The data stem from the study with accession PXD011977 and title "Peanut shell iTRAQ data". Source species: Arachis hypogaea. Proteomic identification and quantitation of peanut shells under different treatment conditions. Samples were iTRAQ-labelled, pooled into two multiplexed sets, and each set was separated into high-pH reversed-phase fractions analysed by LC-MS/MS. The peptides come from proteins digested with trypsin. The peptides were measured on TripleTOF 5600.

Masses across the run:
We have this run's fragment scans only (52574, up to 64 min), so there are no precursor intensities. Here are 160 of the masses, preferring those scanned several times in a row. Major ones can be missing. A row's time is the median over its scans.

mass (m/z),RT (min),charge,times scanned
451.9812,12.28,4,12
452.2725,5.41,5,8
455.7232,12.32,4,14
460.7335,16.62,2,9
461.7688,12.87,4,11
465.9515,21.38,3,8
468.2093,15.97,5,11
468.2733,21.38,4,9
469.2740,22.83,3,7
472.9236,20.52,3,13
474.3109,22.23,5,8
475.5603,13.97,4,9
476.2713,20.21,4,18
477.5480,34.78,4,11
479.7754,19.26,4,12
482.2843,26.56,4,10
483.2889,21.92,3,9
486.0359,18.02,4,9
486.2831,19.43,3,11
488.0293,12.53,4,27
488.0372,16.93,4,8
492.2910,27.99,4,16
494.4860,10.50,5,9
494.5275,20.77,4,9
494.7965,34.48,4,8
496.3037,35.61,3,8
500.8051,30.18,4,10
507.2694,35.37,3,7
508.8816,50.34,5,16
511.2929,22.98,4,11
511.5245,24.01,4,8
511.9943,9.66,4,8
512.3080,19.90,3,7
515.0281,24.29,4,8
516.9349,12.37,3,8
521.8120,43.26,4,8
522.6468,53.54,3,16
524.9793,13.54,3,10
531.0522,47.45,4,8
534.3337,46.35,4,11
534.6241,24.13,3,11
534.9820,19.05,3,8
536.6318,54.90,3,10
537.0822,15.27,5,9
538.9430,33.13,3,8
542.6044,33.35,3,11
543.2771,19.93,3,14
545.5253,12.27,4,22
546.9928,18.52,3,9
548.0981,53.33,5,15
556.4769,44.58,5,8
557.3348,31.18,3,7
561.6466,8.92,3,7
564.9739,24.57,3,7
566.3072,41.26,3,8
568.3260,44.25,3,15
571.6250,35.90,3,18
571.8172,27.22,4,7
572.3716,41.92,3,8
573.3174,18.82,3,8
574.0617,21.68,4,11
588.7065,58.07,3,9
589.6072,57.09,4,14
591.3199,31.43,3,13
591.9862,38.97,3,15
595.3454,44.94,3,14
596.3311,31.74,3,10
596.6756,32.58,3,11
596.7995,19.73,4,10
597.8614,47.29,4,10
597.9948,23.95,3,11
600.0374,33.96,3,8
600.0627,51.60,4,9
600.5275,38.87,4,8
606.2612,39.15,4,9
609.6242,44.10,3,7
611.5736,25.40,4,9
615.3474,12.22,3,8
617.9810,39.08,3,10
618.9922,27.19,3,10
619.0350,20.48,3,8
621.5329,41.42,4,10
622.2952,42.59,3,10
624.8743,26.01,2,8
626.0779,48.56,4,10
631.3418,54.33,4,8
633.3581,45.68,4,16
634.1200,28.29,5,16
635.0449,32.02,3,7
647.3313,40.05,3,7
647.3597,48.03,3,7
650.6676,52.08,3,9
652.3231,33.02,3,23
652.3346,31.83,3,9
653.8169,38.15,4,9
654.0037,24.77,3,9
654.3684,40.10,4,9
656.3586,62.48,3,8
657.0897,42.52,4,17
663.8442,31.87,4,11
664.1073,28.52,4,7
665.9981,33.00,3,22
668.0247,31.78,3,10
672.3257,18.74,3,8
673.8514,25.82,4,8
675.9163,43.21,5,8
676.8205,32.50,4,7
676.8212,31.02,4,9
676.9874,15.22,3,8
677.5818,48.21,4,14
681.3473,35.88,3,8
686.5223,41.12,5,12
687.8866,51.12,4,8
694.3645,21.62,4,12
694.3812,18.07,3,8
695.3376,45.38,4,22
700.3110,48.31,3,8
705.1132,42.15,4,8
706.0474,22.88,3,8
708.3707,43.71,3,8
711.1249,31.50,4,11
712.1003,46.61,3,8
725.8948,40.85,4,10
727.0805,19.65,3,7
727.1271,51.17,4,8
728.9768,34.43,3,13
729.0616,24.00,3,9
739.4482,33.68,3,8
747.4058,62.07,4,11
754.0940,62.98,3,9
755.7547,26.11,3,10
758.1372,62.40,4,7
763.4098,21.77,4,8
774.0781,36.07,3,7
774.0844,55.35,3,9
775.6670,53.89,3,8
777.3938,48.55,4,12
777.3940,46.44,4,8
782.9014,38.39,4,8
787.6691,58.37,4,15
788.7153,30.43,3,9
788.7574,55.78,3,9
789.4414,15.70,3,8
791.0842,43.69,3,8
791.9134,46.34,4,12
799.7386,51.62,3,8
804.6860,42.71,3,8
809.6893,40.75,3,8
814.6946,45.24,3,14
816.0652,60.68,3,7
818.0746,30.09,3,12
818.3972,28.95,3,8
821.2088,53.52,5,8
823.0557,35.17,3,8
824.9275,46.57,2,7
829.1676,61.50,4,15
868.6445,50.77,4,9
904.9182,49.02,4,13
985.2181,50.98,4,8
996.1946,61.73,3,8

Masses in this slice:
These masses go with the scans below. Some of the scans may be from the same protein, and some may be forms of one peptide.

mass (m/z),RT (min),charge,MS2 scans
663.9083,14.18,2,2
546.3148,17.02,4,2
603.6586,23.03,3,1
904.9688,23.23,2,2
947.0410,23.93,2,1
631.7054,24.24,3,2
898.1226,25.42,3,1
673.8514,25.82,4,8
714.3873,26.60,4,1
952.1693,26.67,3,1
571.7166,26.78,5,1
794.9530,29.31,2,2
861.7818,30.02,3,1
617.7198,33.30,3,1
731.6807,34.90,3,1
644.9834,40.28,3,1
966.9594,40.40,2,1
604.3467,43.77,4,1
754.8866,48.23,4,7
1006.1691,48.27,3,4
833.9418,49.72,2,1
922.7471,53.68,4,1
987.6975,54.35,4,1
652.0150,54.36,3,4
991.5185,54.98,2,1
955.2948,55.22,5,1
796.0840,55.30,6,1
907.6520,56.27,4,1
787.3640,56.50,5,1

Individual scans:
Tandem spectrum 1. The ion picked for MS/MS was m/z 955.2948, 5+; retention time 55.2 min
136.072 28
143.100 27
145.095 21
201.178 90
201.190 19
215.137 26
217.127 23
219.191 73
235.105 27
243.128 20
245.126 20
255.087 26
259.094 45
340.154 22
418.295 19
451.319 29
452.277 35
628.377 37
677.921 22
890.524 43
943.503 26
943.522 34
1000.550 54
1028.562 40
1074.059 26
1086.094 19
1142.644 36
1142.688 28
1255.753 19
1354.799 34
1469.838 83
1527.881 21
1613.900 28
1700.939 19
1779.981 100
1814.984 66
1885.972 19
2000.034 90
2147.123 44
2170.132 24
Labelled peaks:
451.319 y1 +K[iTRAQ8plex]
1779.981 y13
890.524 y13^2
1028.562 y15^2 +FE
1086.094 y16^2 +D
452.277 b1 +[iTRAQ8plex]-F
1142.688 b4 +K[iTRAQ8plex]EE
1255.753 b5 +L
628.377 b5^2
1354.799 b6 +V
677.921 b6^2
1469.838 b7 +D
1613.900 b9 +GS
1700.939 b10 +S
1814.984 b11 +N
943.503 b12^2 +A
2000.034 b13 +N
1000.550 b13^2
2147.123 b14 +F
1074.059 b14^2
259.094 internal EE
Potential peptides: {"[iTRAQ8plex]-FK[iTRAQ8plex]EELVDGSSNANFVLELDFEPFTASFPRPTLNK[iTRAQ8plex] selected as M+1": "very likely, 85%"}
Source protein: Sucrose synthase (Ahy_A01g001757, A0A445EPP4)

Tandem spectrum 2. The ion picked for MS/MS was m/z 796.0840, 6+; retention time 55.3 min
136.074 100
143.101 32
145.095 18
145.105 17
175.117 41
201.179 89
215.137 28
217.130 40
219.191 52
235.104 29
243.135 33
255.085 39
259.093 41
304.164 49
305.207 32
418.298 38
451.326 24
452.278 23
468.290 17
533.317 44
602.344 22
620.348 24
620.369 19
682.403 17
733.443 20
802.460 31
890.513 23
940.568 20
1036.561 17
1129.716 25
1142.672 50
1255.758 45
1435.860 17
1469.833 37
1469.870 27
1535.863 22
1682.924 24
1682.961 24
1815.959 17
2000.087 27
Labelled peaks:
451.326 y1 +K[iTRAQ8plex]
1129.716 y7
682.403 y9^2 +SF
1535.863 y11 +TA
1682.961 y12 +F
890.513 y13^2 +P
452.278 b1 +[iTRAQ8plex]-F
1142.672 b4 +K[iTRAQ8plex]EE
1255.758 b5 +L
1469.833 b7 +VD
2000.087 b13
1682.924 b10-H2O
Potential peptides: {"[iTRAQ8plex]-FK[iTRAQ8plex]EELVDGSSNANFVLELDFEPFTASFPRPTLNK[iTRAQ8plex]": "very likely, 90%"}
Source protein: Sucrose synthase (Ahy_A01g001757, A0A445EPP4)

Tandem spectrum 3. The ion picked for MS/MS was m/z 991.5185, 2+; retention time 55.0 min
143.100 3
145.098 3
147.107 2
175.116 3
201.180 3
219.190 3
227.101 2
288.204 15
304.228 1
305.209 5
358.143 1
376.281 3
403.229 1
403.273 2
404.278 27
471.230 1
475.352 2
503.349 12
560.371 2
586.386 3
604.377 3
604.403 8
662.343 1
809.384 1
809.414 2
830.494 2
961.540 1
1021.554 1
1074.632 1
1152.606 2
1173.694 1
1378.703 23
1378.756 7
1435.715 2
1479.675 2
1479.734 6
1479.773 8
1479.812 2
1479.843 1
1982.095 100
Labelled peaks:
175.116 y1 +R
288.204 y2 +L
403.229 y3 +D
809.384 y6 +FMQ
1021.554 y8 +LV
1152.606 y9 +M
1378.703 y11 +PE
1479.734 y12 +T
404.278 b1 +[iTRAQ8plex]-V
503.349 b2 +V
604.403 b3 +T
830.494 b5 +PE
961.540 b6 +M
1074.632 b7 +L
1173.694 b8 +V
586.386 b3-H2O
376.281 a1
475.352 a2
227.101 internal PE
358.143 internal PEM
471.230 internal PEML
Potential peptides: {"[iTRAQ8plex]-VVTPEMLVFMQDLR": "near certain, 99%"}
Source protein: Phosphomannomutase (Ahy_B03g066808, A0A445A504)

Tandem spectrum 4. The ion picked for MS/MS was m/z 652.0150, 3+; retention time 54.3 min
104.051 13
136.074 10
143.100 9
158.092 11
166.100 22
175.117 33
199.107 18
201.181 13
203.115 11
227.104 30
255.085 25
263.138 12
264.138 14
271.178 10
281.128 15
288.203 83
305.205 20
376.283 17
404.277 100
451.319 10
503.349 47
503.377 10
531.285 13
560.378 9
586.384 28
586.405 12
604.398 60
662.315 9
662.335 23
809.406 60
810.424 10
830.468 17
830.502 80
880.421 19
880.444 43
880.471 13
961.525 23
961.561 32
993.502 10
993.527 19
Labelled peaks:
175.117 y1 +R
288.203 y2 +L
531.285 y4 +QD
662.335 y5 +M
809.406 y6 +F
880.444 y7 +A
993.527 y8 +L
404.277 b1 +[iTRAQ8plex]-V
503.349 b2 +V
604.398 b3 +T
830.502 b5 +PE
961.525 b6 +M
158.092 y1-NH3
271.178 y2-NH3
586.384 b3-H2O
376.283 a1
199.107 internal TP
227.104 internal PE
104.051 immonium M
Potential peptides: {"[iTRAQ8plex]-VVTPEMLAFMQDLR": "near certain, 99%"}
Source protein: a variant or close relative of Phosphomannomutase (Ahy_B03g066808, A0A445A504)

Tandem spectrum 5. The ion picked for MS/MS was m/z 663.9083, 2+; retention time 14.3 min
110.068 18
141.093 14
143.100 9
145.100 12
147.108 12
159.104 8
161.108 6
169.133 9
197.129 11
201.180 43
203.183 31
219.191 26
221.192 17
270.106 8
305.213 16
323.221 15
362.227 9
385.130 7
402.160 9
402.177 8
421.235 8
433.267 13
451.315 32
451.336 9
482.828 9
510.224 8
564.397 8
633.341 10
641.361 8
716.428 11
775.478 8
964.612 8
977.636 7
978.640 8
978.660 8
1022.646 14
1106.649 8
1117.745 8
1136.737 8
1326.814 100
Labelled peaks:
451.315 y1 +K[iTRAQ8plex]
362.227 b1 +[iTRAQ8plex]-G
775.478 b5
305.213 cleaved tag
Potential peptides: {"[iTRAQ8plex]-GIRSGTK[iTRAQ8plex]": "toss-up, 50%"}

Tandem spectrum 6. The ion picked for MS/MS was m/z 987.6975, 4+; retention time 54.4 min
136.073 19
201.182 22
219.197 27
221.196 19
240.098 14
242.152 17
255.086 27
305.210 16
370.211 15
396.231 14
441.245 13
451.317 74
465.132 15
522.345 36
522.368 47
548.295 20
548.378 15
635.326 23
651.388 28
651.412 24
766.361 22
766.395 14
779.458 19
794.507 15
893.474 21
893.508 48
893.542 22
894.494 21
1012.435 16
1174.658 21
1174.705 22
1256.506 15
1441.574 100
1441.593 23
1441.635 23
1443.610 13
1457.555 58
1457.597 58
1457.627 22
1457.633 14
Labelled peaks:
451.317 y1 +K[iTRAQ8plex]
522.345 y2 +A
651.388 y3 +E
779.458 y4 +Q
893.508 y5 +N
1174.658 y8 +PAI
635.326 b3 +[iTRAQ8plex]-TND
766.361 b4 +M
1012.435 b6 +MD
1256.506 b8 +DE
1441.593 b10 +NA
441.245 internal LQQA
305.210 cleaved tag
Potential peptides: {"[iTRAQ8plex]-TNDMMDDENALLQQALAMSM[Oxidation]DDPAINQEAK[iTRAQ8plex]": "toss-up, 45%", "[iTRAQ8plex]-TNDMMDDENALLQQALAM[Oxidation]SMDDPAINQEAK[iTRAQ8plex]": "toss-up, 45%"}
Positional isomers that this scan does not fully resolve.
Source protein: 26S proteasome non-ATPase regulatory subunit 4 homolog (Ahy_A01g003961, A0A445EUE2)

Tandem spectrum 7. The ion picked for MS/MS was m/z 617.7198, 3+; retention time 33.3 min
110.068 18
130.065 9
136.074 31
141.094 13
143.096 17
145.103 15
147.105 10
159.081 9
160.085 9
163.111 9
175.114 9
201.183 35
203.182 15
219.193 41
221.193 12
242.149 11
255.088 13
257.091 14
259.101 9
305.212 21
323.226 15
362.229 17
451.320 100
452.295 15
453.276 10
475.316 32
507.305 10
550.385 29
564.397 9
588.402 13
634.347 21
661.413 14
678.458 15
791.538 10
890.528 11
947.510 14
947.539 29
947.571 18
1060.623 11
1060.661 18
Labelled peaks:
451.320 y1 +K[iTRAQ8plex]
550.385 y2 +V
678.458 y3 +Q
791.538 y4 +L
362.229 b1 +[iTRAQ8plex]-G
475.316 b2 +L
588.402 b3 +L
890.528 b7
947.539 b8 +G
1060.623 b9 +I
661.413 y3-NH3
305.212 cleaved tag
Potential peptides: {"[iTRAQ8plex]-GLLSSAGGILQVK[iTRAQ8plex]": "near certain, 99%"}
Source protein: Complex III subunit II (Ahy_B08g094418, A0A444Y8T0)

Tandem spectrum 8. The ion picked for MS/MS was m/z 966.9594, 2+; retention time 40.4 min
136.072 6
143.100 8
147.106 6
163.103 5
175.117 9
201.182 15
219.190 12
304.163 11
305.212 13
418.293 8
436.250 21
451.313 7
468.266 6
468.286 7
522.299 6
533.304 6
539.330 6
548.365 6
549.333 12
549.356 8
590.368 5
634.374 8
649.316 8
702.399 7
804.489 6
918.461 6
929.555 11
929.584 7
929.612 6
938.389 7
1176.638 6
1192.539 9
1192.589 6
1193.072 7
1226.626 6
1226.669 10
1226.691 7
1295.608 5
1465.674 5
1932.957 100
Labelled peaks:
175.117 y1 +R
1192.539 y9
1465.674 y12 +SSV
1932.957 parent
305.212 cleaved tag
Potential peptides: {"[iTRAQ8plex]-YSSVYVFSFENMR": "very likely, 90%"}
Source protein: Ribosome assembly factor mrt4 (Ahy_B10g106068, A0A444X9M7)

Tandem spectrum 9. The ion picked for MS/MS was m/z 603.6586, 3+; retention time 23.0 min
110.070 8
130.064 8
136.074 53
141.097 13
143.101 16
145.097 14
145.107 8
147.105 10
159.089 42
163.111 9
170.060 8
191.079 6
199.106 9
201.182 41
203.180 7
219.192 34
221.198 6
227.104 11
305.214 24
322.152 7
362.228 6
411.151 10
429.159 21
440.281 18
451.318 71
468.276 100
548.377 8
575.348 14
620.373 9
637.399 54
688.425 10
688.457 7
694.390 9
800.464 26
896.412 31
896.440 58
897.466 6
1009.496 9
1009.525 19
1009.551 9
Labelled peaks:
451.318 y1 +K[iTRAQ8plex]
637.399 y2 +W
800.464 y3 +Y
468.276 b1 +[iTRAQ8plex]-Y
896.440 b5
1009.525 b6 +I
620.373 y2-NH3
440.281 a1
227.104 internal PE
136.074 immonium Y
159.089 immonium W
305.214 cleaved tag
Potential peptides: {"[iTRAQ8plex]-YPESDIYWK[iTRAQ8plex]": "near certain, 98%"}
Source protein: Sucrose synthase (Ahy_A01g001757, A0A445EPP4)

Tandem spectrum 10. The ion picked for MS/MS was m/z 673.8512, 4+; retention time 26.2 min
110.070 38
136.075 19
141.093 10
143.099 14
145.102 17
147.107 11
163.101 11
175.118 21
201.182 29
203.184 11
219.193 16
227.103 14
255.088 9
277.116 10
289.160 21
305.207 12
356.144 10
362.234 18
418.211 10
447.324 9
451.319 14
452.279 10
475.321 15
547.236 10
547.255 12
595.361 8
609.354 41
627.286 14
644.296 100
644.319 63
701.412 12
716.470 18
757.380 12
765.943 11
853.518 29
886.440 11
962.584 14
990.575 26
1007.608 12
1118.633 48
Labelled peaks:
175.118 y1 +R
289.160 y2 +N
418.211 y3 +E
547.255 y4 +E
644.296 y5 +P
757.380 y6 +I
886.440 y7 +E
362.234 b1 +[iTRAQ8plex]-G
475.321 b2 +I
716.470 b4 +LQ
853.518 b5 +H
990.575 b6 +H
1118.633 b7 +Q
609.354 b8^2 +V
701.412 b10^2 +IA
765.943 b11^2 +E
447.324 a2
962.584 a6
227.103 internal PE
277.116 internal EF
356.144 internal PEE
110.070 immonium H
Potential peptides: {"[iTRAQ8plex]-GILQHHQVIAEFEEIPEENR": "near certain, 99%"}
Source protein: Sucrose synthase (Ahy_A01g001757, A0A445EPP4)

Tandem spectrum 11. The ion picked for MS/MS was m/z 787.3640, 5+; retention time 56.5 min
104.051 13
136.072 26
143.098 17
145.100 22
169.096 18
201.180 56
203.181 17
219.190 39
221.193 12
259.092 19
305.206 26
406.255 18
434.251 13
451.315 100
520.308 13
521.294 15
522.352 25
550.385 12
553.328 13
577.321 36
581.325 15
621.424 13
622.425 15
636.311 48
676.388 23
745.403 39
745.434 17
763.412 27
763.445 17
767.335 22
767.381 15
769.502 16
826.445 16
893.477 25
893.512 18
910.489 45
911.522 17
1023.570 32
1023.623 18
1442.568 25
Labelled peaks:
451.315 y1 +K[iTRAQ8plex]
522.352 y2 +A
406.255 b1 +[iTRAQ8plex]-T
636.311 b3 +N[Deamidated]D
1442.568 b10
104.051 immonium M
Potential peptides: {"[iTRAQ8plex]-TN[Deamidated]DMMDDENALLQQALAMSMDDPAINQEAK[iTRAQ8plex]": "toss-up, 55%"}
Source protein: 26S proteasome non-ATPase regulatory subunit 4 homolog (Ahy_A01g003961, A0A445EUE2), if the peptide is right

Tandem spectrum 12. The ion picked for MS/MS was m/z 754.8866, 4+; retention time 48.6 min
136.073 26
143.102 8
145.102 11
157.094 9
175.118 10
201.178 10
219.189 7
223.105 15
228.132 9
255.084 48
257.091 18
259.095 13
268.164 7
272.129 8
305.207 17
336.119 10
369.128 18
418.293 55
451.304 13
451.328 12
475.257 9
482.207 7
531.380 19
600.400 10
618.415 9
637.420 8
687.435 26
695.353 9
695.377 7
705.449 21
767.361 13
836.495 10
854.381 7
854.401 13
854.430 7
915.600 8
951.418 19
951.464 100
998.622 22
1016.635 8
Labelled peaks:
175.118 y1 +R
475.257 y4 +SVN
767.361 y6 +YE
854.401 y7 +S
951.464 y8 +P
418.293 b1 +[iTRAQ8plex]-I
531.380 b2 +I
618.415 b3 +S
705.449 b4 +S
915.600 b6 +PL
1016.635 b7 +T
600.400 b3-H2O
687.435 b4-H2O
998.622 b7-H2O
336.119 internal YGD
Potential peptides: {"[iTRAQ8plex]-IISSPLTMASYGDVINVPSYESVNR": "very likely, 90%"}
Source protein: Complex III subunit II (Ahy_B08g094418, A0A444Y8T0)

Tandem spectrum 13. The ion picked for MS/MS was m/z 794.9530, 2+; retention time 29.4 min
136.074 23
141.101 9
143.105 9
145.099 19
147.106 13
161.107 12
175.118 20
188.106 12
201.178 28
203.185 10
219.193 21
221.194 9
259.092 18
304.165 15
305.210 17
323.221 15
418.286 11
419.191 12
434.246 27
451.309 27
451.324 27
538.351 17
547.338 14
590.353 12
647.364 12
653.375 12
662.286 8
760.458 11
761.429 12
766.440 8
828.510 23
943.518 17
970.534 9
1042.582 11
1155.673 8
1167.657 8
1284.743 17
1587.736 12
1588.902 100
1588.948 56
Labelled peaks:
175.118 y1 +R
828.510 y8
943.518 y9 +N[Deamidated]
1042.582 y10 +V
1155.673 y11 +L
547.338 b2 +[iTRAQ8plex]-EL
761.429 b4 +VN[Deamidated]
305.210 cleaved tag
Potential peptides: {"[iTRAQ8plex]-ELVN[Deamidated]LVVVAGDR": "toss-up, 55%"}
Source protein: Sucrose synthase (Ahy_A01g001757, A0A445EPP4), if the peptide is right

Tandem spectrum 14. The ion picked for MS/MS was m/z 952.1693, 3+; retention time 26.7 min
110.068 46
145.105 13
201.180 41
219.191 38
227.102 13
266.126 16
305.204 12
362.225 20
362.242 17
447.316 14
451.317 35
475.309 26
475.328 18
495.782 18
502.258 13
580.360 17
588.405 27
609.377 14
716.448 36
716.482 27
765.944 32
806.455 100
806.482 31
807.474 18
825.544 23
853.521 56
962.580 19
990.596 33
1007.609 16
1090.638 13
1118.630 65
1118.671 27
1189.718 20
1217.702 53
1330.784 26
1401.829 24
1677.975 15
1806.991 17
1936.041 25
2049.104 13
Labelled peaks:
451.317 y1 +K[iTRAQ8plex]
580.360 y2 +E
806.455 y4 +PE
475.309 b2 +[iTRAQ8plex]-GI
588.405 b3 +L
716.448 b4 +Q
853.521 b5 +H
990.596 b6 +H
1118.630 b7 +Q
1217.702 b8 +V
1330.784 b9 +I
1401.829 b10 +A
765.944 b11^2 +E
1806.991 b13 +FE
1936.041 b14 +E
2049.104 b15 +I
447.316 a2
962.580 a6
1090.638 a7
227.102 internal PE
266.126 internal QH
Potential peptides: {"[iTRAQ8plex]-GILQHHQVIAEFEEIPEEK[iTRAQ8plex]": "near certain, 99%"}
Source protein: a variant or close relative of Sucrose synthase (Ahy_A01g001757, A0A445EPP4)

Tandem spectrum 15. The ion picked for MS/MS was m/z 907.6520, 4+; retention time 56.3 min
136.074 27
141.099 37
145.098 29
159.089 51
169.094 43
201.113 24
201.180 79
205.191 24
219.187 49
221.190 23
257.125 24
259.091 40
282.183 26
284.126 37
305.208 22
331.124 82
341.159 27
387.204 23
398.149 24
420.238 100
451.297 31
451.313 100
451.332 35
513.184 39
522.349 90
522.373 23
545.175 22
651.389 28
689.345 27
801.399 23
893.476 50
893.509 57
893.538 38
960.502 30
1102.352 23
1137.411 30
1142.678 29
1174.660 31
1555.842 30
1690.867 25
Labelled peaks:
451.313 y1 +K[iTRAQ8plex]
522.349 y2 +A
651.389 y3 +E
1174.660 y8
331.124 b3 +TND
387.204 internal ALAM
305.208 cleaved tag
Potential peptides: {"TNDMMDDENALLQQALAMSMDDPAINQEAK[iTRAQ8plex]": "toss-up, 60%"}
Source protein: 26S proteasome non-ATPase regulatory subunit 4 homolog (Ahy_A01g003961, A0A445EUE2), if the peptide is right

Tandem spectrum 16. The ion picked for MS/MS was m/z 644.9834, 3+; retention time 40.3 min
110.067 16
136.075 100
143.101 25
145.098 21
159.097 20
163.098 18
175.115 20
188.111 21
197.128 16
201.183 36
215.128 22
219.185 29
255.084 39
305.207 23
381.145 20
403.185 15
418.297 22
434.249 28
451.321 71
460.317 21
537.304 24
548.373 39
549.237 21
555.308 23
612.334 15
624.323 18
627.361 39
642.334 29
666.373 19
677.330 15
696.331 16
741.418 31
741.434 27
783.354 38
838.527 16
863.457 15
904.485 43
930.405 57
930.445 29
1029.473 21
Labelled peaks:
549.237 y4
783.354 y6 +SF
930.405 y7 +F
1029.473 y8 +V
555.308 b2 +[iTRAQ8plex]-YS
642.334 b3 +S
741.418 b4 +V
904.485 b5 +Y
537.304 b2-H2O
624.323 b3-H2O
136.075 immonium Y
Potential peptides: {"[iTRAQ8plex]-YSSVYVFSFENMR": "near certain, 99%"}
Source protein: Ribosome assembly factor mrt4 (Ahy_B10g106068, A0A444X9M7)

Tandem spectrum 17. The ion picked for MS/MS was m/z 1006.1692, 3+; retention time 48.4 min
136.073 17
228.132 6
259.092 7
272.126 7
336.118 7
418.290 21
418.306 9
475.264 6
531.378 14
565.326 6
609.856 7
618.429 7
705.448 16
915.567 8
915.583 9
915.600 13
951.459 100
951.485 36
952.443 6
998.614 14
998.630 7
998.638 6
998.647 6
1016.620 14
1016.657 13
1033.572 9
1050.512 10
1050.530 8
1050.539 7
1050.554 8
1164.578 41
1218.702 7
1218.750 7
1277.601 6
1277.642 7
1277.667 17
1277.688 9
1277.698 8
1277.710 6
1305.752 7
The same neutral mass as scan 12, in a different charge state and at about the same time. Recurring here: that scan's b1, b2, b4, b6, b7, y4 and y8.
Labelled peaks:
475.264 y4
951.459 y8
1050.530 y9 +V
1164.578 y10 +N
1277.642 y11 +I
418.290 b1 +[iTRAQ8plex]-I
531.378 b2 +I
705.448 b4 +SS
915.583 b6 +PL
1016.620 b7 +T
1218.702 b9 +MA
1305.752 b10 +S
998.614 b7-H2O
272.126 internal SSP
336.118 internal YGD
136.073 immonium Y
Potential peptides: {"[iTRAQ8plex]-IISSPLTMASYGDVINVPSYESVNR": "near certain, 99%"}
Source protein: Complex III subunit II (Ahy_B08g094418, A0A444Y8T0)

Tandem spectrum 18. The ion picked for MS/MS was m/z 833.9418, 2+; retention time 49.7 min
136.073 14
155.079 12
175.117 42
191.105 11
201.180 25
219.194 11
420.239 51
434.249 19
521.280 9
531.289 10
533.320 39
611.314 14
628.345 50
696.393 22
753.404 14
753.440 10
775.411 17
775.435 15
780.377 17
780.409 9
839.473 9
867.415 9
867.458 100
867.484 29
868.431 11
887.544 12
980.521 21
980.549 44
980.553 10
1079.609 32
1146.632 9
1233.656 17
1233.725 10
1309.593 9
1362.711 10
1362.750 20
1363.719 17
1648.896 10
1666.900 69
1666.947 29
Labelled peaks:
175.117 y1 +R
1146.632 y9
1233.656 y10 +S
434.249 b1 +[iTRAQ8plex]-E
521.280 b2 +S
780.377 b4 +MQ
1666.900 parent
Potential peptides: {"[iTRAQ8plex]-ESMQPLLEFLR": "very likely, 90%"}
Source protein: a variant or close relative of Sucrose synthase (Ahy_A01g001757, A0A445EPP4)

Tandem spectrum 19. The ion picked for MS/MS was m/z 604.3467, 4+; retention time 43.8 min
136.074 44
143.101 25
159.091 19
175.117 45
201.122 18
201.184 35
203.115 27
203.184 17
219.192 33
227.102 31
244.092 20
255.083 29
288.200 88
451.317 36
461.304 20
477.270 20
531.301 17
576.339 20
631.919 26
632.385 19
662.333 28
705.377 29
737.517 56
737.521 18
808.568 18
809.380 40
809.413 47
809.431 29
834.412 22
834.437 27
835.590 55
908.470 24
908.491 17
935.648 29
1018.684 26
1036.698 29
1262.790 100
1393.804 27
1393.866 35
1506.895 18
Labelled peaks:
175.117 y1 +R
288.200 y2 +L
662.333 y5 +MQD
809.413 y6 +F
908.470 y7 +V
737.517 b1 +[iTRAQ8plex]-K[iTRAQ8plex]
935.648 b3 +VV
1036.698 b4 +T
1262.790 b6 +PE
1506.895 b8 +ML
1018.684 b4-H2O
Potential peptides: {"[iTRAQ8plex]-K[iTRAQ8plex]VVTPEMLVFMQDLR": "near certain, 99%"}
Source protein: Phosphomannomutase (Ahy_B03g066808, A0A445A504)

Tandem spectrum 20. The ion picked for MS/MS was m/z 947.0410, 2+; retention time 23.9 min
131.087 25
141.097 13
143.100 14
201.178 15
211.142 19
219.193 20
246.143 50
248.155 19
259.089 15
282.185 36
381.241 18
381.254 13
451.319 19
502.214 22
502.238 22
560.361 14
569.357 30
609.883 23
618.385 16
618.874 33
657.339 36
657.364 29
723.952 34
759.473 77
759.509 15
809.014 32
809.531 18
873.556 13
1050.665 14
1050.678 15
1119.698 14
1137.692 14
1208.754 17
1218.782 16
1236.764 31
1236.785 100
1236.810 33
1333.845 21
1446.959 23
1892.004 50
Labelled peaks:
657.339 y6
1050.678 b4
1137.692 b5 +S
1236.785 b6 +V
1333.845 b7 +P
723.952 b8^2 +L
759.473 b9^2 +A
809.014 b10^2 +V
259.089 y2-H2O
1119.698 b5-H2O
1218.782 b6-H2O
609.883 b6-H2O^2
Potential peptides: {"[iTRAQ8plex]-K[iTRAQ8plex]LAESVPLAVEE": "near certain, 99%"}
Source protein: Sucrose synthase (Ahy_A01g001757, A0A445EPP4)

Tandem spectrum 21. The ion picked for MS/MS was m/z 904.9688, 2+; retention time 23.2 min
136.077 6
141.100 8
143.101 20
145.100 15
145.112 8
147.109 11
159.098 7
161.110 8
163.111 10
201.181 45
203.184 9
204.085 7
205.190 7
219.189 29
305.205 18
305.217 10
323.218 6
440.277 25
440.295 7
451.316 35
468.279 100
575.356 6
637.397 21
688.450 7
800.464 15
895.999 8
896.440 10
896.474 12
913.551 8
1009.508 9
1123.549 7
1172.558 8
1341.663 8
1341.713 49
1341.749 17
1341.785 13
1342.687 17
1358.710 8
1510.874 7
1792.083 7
Same neutral mass as scan 9, at another charge and at about the same time. Recurring here: scan 9's b1, b5, b6, y1, y2 and y3.
Labelled peaks:
451.316 y1 +K[iTRAQ8plex]
637.397 y2 +W
800.464 y3 +Y
913.551 y4 +I
1341.713 y8
468.279 b1 +[iTRAQ8plex]-Y
896.440 b5
1009.508 b6 +I
1172.558 b7 +Y
440.277 a1
895.999 parent-H2O^2
896.474 parent-NH3^2
136.077 immonium Y
Potential peptides: {"[iTRAQ8plex]-YPESDIYWK[iTRAQ8plex]": "near certain, 99%"}
Source protein: Sucrose synthase (Ahy_A01g001757, A0A445EPP4)

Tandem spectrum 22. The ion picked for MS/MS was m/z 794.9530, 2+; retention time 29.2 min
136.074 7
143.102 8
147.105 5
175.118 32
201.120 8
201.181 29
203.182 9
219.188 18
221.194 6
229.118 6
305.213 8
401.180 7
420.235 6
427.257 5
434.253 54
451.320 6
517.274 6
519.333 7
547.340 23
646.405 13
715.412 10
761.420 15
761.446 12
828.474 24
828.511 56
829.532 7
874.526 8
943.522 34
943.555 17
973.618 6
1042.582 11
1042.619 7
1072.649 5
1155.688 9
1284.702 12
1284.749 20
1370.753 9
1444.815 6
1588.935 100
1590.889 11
Labelled peaks:
175.118 y1 +R
517.274 y5
715.412 y7 +VV
943.522 y9 +N[Deamidated]L
1042.582 y10 +V
1155.688 y11 +L
434.253 b1 +[iTRAQ8plex]-E
547.340 b2 +L
646.405 b3 +V
761.446 b4 +N[Deamidated]
874.526 b5 +L
1072.649 b7 +VV
401.180 y4-NH3
427.257 internal VN[Deamidated]LV
305.213 cleaved tag
Potential peptides: {"[iTRAQ8plex]-ELVN[Deamidated]LVVVAGDR": "near certain, 98%"}
Source protein: Sucrose synthase (Ahy_A01g001757, A0A445EPP4)

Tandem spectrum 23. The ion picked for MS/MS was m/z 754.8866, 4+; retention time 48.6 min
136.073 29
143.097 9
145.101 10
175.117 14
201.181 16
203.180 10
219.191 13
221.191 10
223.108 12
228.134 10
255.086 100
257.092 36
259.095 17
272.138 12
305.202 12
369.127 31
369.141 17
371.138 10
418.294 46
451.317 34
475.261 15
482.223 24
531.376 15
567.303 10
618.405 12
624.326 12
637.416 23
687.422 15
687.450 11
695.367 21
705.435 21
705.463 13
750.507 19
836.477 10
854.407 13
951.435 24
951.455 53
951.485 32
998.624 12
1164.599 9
Same precursor as scan 12 and at about the same time. Recurring here: scan 12's b1, b2, b3, b4, y1, y4, y7 and y8.
Labelled peaks:
175.117 y1 +R
475.261 y4 +SVN
854.407 y7 +SYE
951.455 y8 +P
418.294 b1 +[iTRAQ8plex]-I
531.376 b2 +I
618.405 b3 +S
705.435 b4 +S
272.138 y2-NH3
687.422 b4-H2O
998.624 b7-H2O
136.073 immonium Y
Potential peptides: {"[iTRAQ8plex]-IISSPLTMASYGDVINVPSYESVNR": "very likely, 90%"}
Source protein: Complex III subunit II (Ahy_B08g094418, A0A444Y8T0)

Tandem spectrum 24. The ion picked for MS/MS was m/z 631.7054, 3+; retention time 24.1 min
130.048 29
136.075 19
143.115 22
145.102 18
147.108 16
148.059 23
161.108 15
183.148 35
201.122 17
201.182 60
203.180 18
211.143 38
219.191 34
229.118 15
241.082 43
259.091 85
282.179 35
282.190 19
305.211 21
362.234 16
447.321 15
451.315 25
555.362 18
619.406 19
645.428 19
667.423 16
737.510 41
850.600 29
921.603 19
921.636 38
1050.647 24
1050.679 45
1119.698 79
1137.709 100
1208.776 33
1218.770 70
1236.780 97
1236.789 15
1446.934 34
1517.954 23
Same neutral mass as scan 20, at another charge and at about the same time. Shared peaks include that scan's b4, b5 and b6.
Labelled peaks:
148.059 y1 +E
737.510 b1 +[iTRAQ8plex]-K[iTRAQ8plex]
850.600 b2 +L
921.636 b3 +A
1050.679 b4 +E
1137.709 b5 +S
1236.780 b6 +V
667.423 b7^2 +P
1446.934 b8 +L
1517.954 b9 +A
130.048 y1-H2O
259.091 y2-H2O
1119.698 b5-H2O
1218.770 b6-H2O
183.148 internal PL-CO
201.122 internal VE-CO
211.143 internal PL
229.118 internal VE
305.211 cleaved tag
Potential peptides: {"[iTRAQ8plex]-K[iTRAQ8plex]LAESVPLAVEE": "near certain, 99%"}
Source protein: Sucrose synthase (Ahy_A01g001757, A0A445EPP4)

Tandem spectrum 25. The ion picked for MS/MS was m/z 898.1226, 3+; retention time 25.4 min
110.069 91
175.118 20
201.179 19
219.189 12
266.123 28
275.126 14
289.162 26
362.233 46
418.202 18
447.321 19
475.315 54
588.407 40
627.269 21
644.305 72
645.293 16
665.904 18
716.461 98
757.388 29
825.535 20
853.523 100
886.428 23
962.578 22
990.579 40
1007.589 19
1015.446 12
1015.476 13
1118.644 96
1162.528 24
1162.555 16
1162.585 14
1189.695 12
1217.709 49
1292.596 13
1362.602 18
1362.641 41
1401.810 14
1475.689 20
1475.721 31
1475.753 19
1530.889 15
The same neutral mass as scan 10, at another charge. Shared peaks include that scan's b6, b7, y1, y2, y3, y5, y6 and y7.
Labelled peaks:
175.118 y1 +R
289.162 y2 +N
418.202 y3 +E
644.305 y5 +PE
757.388 y6 +I
886.428 y7 +E
1015.476 y8 +E
1162.528 y9 +F
1362.602 y11 +AE
1475.689 y12 +I
362.233 b1 +[iTRAQ8plex]-G
475.315 b2 +I
588.407 b3 +L
716.461 b4 +Q
853.523 b5 +H
990.579 b6 +H
1118.644 b7 +Q
1217.709 b8 +V
665.904 b9^2 +I
1401.810 b10 +A
1530.889 b11 +E
627.269 y5-NH3
447.321 a2
266.123 internal QH
275.126 internal HH
110.069 immonium H
Potential peptides: {"[iTRAQ8plex]-GILQHHQVIAEFEEIPEENR": "near certain, 99%"}
Source protein: Sucrose synthase (Ahy_A01g001757, A0A445EPP4)

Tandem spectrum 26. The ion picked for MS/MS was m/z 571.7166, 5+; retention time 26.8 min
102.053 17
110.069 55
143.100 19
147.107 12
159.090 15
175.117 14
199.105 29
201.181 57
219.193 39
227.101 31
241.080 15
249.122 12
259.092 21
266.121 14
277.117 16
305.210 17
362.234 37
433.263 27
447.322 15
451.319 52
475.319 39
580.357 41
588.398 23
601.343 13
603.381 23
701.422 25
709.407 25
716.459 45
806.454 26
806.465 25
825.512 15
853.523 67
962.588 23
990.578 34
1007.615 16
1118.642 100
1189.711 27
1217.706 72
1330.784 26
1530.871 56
The same neutral mass as scan 14, in a different charge state and at about the same time. Recurring here: that scan's b5, b6, b7, b8, b9, y1, y2 and y4.
Labelled peaks:
451.319 y1 +K[iTRAQ8plex]
580.357 y2 +E
709.407 y3 +E
806.454 y4 +P
362.234 b1 +[iTRAQ8plex]-G
475.319 b2 +I
588.398 b3 +L
716.459 b4 +Q
853.523 b5 +H
990.578 b6 +H
1118.642 b7 +Q
1217.706 b8 +V
1330.784 b9 +I
701.422 b10^2 +A
1530.871 b11 +E
447.322 a2
962.588 a6
1189.711 a8
227.101 internal PE
241.080 internal EE-H2O
249.122 internal EF-CO
259.092 internal EE
277.117 internal EF
110.069 immonium H
Potential peptides: {"[iTRAQ8plex]-GILQHHQVIAEFEEIPEEK[iTRAQ8plex]": "near certain, 99%"}
Source protein: a variant or close relative of Sucrose synthase (Ahy_A01g001757, A0A445EPP4)

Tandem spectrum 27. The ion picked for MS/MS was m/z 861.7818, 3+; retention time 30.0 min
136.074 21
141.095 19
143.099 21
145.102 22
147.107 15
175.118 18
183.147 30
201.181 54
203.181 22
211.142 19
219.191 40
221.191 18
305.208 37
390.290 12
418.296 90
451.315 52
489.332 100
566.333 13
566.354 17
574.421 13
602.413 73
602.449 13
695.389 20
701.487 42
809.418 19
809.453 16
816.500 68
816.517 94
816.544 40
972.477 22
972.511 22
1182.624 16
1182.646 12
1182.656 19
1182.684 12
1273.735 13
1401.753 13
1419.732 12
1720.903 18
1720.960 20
Labelled peaks:
451.315 y1 +K[iTRAQ8plex]
566.354 y2 +D
695.389 y3 +E
809.418 y4 +N
972.477 y5 +Y
1182.624 y7 +PL
418.296 b1 +[iTRAQ8plex]-L
489.332 b2 +A
602.413 b3 +I
701.487 b4 +V
816.517 b5 +D
1401.753 b11
574.421 a3
183.147 internal PL-CO
211.142 internal PL
136.074 immonium Y
Potential peptides: {"[iTRAQ8plex]-LAIVDPTSGDQPLYNEDK[iTRAQ8plex]": "near certain, 99%"}
Source protein: Asparagine synthetase [glutamine-hydrolyzing] (Ahy_B09g098235, A0A444XRE2)

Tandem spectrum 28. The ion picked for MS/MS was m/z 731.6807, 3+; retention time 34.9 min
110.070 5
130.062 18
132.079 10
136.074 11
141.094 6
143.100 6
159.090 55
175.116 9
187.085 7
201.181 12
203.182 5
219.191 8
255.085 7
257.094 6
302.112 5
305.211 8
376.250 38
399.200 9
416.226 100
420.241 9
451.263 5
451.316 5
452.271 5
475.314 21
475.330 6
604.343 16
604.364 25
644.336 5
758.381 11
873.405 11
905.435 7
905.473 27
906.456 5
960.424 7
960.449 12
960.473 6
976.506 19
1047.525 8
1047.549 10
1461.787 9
Labelled peaks:
175.116 y1 +R
416.226 y4 +PSG
644.336 y6 +LD
758.381 y7 +N
873.405 y8 +N[Deamidated]
960.449 y9 +S
376.250 b1 +[iTRAQ8plex]-A
475.314 b2 +V
604.364 b3 +E
905.473 b5 +WD
976.506 b6 +A
1047.549 b7 +A
399.200 y4-NH3
302.112 internal WD
159.090 immonium W
305.211 cleaved tag
Potential peptides: {"[iTRAQ8plex]-AVEWDAAWSN[Deamidated]NLDPSGR": "very likely, 95%"}
Source protein: a variant or close relative of Asparagine synthetase [glutamine-hydrolyzing] (Ahy_B09g098235, A0A444XRE2)

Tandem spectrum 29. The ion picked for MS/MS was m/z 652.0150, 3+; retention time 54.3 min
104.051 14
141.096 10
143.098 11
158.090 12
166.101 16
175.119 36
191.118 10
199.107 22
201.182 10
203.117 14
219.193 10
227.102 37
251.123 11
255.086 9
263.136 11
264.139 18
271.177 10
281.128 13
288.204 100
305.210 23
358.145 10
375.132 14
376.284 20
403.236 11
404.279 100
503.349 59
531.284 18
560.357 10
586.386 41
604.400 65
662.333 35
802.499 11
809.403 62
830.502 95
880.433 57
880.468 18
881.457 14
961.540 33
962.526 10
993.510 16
Same precursor as scan 4 and at about the same time. The peaks in common include that scan's b6, y1, y2, y4, y5, y6, y7 and y8.
Labelled peaks:
175.119 y1 +R
288.204 y2 +L
403.236 y3 +D
531.284 y4 +Q
662.333 y5 +M
809.403 y6 +F
880.433 y7 +A
993.510 y8 +L
404.279 b1 +[iTRAQ8plex]-V
503.349 b2 +V
604.400 b3 +T
830.502 b5 +PE
961.540 b6 +M
158.090 y1-NH3
271.177 y2-NH3
586.386 b3-H2O
376.284 a1
802.499 a5
199.107 internal TP
227.102 internal PE
358.145 internal PEM
375.132 internal MQD
104.051 immonium M
Potential peptides: {"[iTRAQ8plex]-VVTPEMLAFMQDLR": "near certain, 99%"}
Source protein: a variant or close relative of Phosphomannomutase (Ahy_B03g066808, A0A445A504)

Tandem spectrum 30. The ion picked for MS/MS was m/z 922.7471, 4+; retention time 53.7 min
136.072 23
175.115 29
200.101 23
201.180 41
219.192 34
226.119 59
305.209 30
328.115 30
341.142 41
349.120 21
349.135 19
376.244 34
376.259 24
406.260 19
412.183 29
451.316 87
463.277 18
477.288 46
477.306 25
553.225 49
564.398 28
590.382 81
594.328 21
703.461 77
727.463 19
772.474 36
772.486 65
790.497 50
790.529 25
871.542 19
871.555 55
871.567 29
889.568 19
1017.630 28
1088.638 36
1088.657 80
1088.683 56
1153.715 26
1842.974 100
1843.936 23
Labelled peaks:
451.316 y1 +K[iTRAQ8plex]
564.398 y2 +L
727.463 y3 +Y
406.260 b1 +[iTRAQ8plex]-T
590.382 b3 +AL
703.461 b4 +L
790.497 b5 +S
889.568 b6 +V
1017.630 b7 +Q
1088.657 b8 +A
772.486 b5-H2O
871.555 b6-H2O
200.101 internal QA
226.119 internal PQ
328.115 internal PDD
341.142 internal QPD
412.183 internal PQDA
553.225 internal PQPDD
Potential peptides: {"[iTRAQ8plex]-TALLSVQALLSAPQPDDPQDAVVAQQYLK[iTRAQ8plex]": "very likely, 90%"}
Source protein: E2 ubiquitin-conjugating enzyme (Ahy_A08g041189, A0A445C1Y5)

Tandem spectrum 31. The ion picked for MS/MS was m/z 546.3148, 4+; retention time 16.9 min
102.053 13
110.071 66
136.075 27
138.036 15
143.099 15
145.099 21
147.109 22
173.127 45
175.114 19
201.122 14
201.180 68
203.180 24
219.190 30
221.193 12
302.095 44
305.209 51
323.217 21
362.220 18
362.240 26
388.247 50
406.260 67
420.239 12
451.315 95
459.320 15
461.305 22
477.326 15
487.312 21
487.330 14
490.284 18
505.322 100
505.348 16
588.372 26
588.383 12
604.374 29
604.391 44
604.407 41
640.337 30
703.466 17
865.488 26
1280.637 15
Labelled peaks:
451.315 y1 +K[iTRAQ8plex]
588.372 y2 +H
865.488 y4 +YN
640.337 y8^2
406.260 b1 +[iTRAQ8plex]-T
505.322 b2 +V
604.391 b3 +V
703.466 b4 +V
487.312 b2-H2O
477.326 a2
173.127 internal VT-CO
201.122 internal VT
302.095 internal N[Deamidated]GE
102.053 immonium E
110.071 immonium H
136.075 immonium Y
305.209 cleaved tag
Potential peptides: {"[iTRAQ8plex]-TVVVTVN[Deamidated]GEIYNHK[iTRAQ8plex]": "likely, 75%", "[iTRAQ8plex]-TVVVTVNGEIYNHK[iTRAQ8plex] selected as M+1": "long shot, 15%"}
Either deamidation, or the instrument picked a heavier isotope.
Source protein: Asparagine synthetase [glutamine-hydrolyzing] (Ahy_B09g098235, A0A444XRE2)

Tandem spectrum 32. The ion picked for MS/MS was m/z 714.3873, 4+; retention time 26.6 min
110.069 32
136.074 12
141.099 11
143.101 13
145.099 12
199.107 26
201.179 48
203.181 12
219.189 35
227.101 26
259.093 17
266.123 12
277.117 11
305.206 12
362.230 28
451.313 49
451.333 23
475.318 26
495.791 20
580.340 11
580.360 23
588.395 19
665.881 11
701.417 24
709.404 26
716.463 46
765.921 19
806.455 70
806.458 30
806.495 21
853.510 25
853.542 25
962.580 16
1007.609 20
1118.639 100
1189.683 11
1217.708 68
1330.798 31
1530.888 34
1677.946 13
The same neutral mass as scan 26, at another charge and at about the same time. Recurring here: scan 26's b8, b9, b10^2, b11, y1, y2, y3 and y4.
Labelled peaks:
451.313 y1 +K[iTRAQ8plex]
580.360 y2 +E
709.404 y3 +E
806.455 y4 +P
362.230 b1 +[iTRAQ8plex]-G
475.318 b2 +I
588.395 b3 +L
716.463 b4 +Q
853.510 b5 +H
495.791 b6^2 +H
1118.639 b7 +Q
1217.708 b8 +V
1330.798 b9 +I
701.417 b10^2 +A
1530.888 b11 +E
1677.946 b12 +F
199.107 internal PE-CO
227.101 internal PE
259.093 internal EE
266.123 internal QH
277.117 internal EF
110.069 immonium H
Potential peptides: {"[iTRAQ8plex]-GILQHHQVIAEFEEIPEEK[iTRAQ8plex]": "near certain, 99%"}
Source protein: a variant or close relative of Sucrose synthase (Ahy_A01g001757, A0A445EPP4)

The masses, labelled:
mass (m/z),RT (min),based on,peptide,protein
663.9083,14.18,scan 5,[iTRAQ8plex]-GIRSGTK[iTRAQ8plex] (only a guess),-
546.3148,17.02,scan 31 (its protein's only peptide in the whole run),[iTRAQ8plex]-TVVVTVN[Deamidated]GEIYNHK[iTRAQ8plex] (uncertain),Asparagine synthetase [glutamine-hydrolyzing] (A0A444XRE2) (rests on one peptide)
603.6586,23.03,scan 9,[iTRAQ8plex]-YPESDIYWK[iTRAQ8plex],Sucrose synthase (A0A445EPP4)
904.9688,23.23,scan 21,[iTRAQ8plex]-YPESDIYWK[iTRAQ8plex],Sucrose synthase (A0A445EPP4)
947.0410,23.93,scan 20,[iTRAQ8plex]-K[iTRAQ8plex]LAESVPLAVEE,Sucrose synthase (A0A445EPP4)
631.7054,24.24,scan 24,[iTRAQ8plex]-K[iTRAQ8plex]LAESVPLAVEE,Sucrose synthase (A0A445EPP4)
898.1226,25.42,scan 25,[iTRAQ8plex]-GILQHHQVIAEFEEIPEENR,Sucrose synthase (A0A445EPP4)
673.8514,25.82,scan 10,[iTRAQ8plex]-GILQHHQVIAEFEEIPEENR,Sucrose synthase (A0A445EPP4)
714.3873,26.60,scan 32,[iTRAQ8plex]-GILQHHQVIAEFEEIPEEK[iTRAQ8plex],a variant or close relative of Sucrose synthase (A0A445EPP4)
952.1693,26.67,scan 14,[iTRAQ8plex]-GILQHHQVIAEFEEIPEEK[iTRAQ8plex],a variant or close relative of Sucrose synthase (A0A445EPP4)
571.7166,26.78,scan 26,[iTRAQ8plex]-GILQHHQVIAEFEEIPEEK[iTRAQ8plex],a variant or close relative of Sucrose synthase (A0A445EPP4)
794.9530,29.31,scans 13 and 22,[iTRAQ8plex]-ELVN[Deamidated]LVVVAGDR,Sucrose synthase (A0A445EPP4)
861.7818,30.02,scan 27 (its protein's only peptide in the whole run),[iTRAQ8plex]-LAIVDPTSGDQPLYNEDK[iTRAQ8plex],Asparagine synthetase [glutamine-hydrolyzing] (A0A444XRE2) (rests on one peptide)
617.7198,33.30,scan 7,[iTRAQ8plex]-GLLSSAGGILQVK[iTRAQ8plex],Complex III subunit II (A0A444Y8T0)
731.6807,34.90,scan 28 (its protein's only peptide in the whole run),[iTRAQ8plex]-AVEWDAAWSN[Deamidated]NLDPSGR,a variant or close relative of Asparagine synthetase [glutamine-hydrolyzing] (A0A444XRE2) (rests on one peptide)
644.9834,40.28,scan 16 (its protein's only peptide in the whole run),[iTRAQ8plex]-YSSVYVFSFENMR,Ribosome assembly factor mrt4 (A0A444X9M7) (rests on one peptide)
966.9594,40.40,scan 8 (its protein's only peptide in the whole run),[iTRAQ8plex]-YSSVYVFSFENMR,Ribosome assembly factor mrt4 (A0A444X9M7) (rests on one peptide)
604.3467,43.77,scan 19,[iTRAQ8plex]-K[iTRAQ8plex]VVTPEMLVFMQDLR,Phosphomannomutase (A0A445A504)
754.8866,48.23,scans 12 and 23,[iTRAQ8plex]-IISSPLTMASYGDVINVPSYESVNR,Complex III subunit II (A0A444Y8T0)
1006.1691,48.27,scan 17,[iTRAQ8plex]-IISSPLTMASYGDVINVPSYESVNR,Complex III subunit II (A0A444Y8T0)
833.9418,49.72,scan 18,[iTRAQ8plex]-ESMQPLLEFLR,a variant or close relative of Sucrose synthase (A0A445EPP4)
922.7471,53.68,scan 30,[iTRAQ8plex]-TALLSVQALLSAPQPDDPQDAVVAQQYLK[iTRAQ8plex],E2 ubiquitin-conjugating enzyme (A0A445C1Y5)
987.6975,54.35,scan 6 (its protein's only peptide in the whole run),[iTRAQ8plex]-TNDMMDDENALLQQALAMSM[Oxidation]DDPAINQEAK[iTRAQ8plex] (site uncertain),26S proteasome non-ATPase regulatory subunit 4 homolog (A0A445EUE2) (rests on one peptide)
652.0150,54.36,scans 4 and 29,[iTRAQ8plex]-VVTPEMLAFMQDLR,a variant or close relative of Phosphomannomutase (A0A445A504)
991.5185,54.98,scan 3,[iTRAQ8plex]-VVTPEMLVFMQDLR,Phosphomannomutase (A0A445A504)
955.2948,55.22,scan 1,[iTRAQ8plex]-FK[iTRAQ8plex]EELVDGSSNANFVLELDFEPFTASFPRPTLNK[iTRAQ8plex] selected as M+1,Sucrose synthase (A0A445EPP4)
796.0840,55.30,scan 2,[iTRAQ8plex]-FK[iTRAQ8plex]EELVDGSSNANFVLELDFEPFTASFPRPTLNK[iTRAQ8plex],Sucrose synthase (A0A445EPP4)
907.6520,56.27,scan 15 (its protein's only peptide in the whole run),TNDMMDDENALLQQALAMSMDDPAINQEAK[iTRAQ8plex] (uncertain),"26S proteasome non-ATPase regulatory subunit 4 homolog (A0A445EUE2), if the peptide is right (rests on one peptide)"
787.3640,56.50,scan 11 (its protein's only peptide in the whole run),[iTRAQ8plex]-TN[Deamidated]DMMDDENALLQQALAMSMDDPAINQEAK[iTRAQ8plex] (uncertain),"26S proteasome non-ATPase regulatory subunit 4 homolog (A0A445EUE2), if the peptide is right (rests on one peptide)"

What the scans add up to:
- Scans 1, 2, 9, 10, 14, 18, 20, 21, 22, 24, 25, 26 and 32: 7 peptides of Sucrose synthase (Ahy_A01g001757, A0A445EPP4) or of its close relatives. Scan 13 may belong here too.
- Scans 3, 4, 19 and 29: 3 peptides of Phosphomannomutase (Ahy_B03g066808, A0A445A504) or of its close relatives.
- Scans 7, 12, 17 and 23: 2 peptides of Complex III subunit II (Ahy_B08g094418, A0A444Y8T0). These scans cover residues 775-787 and 1512-1536 of its 1541 residues.
- Scans 27, 28 and 31: 3 peptides of Asparagine synthetase [glutamine-hydrolyzing] (Ahy_B09g098235, A0A444XRE2) or of its close relatives.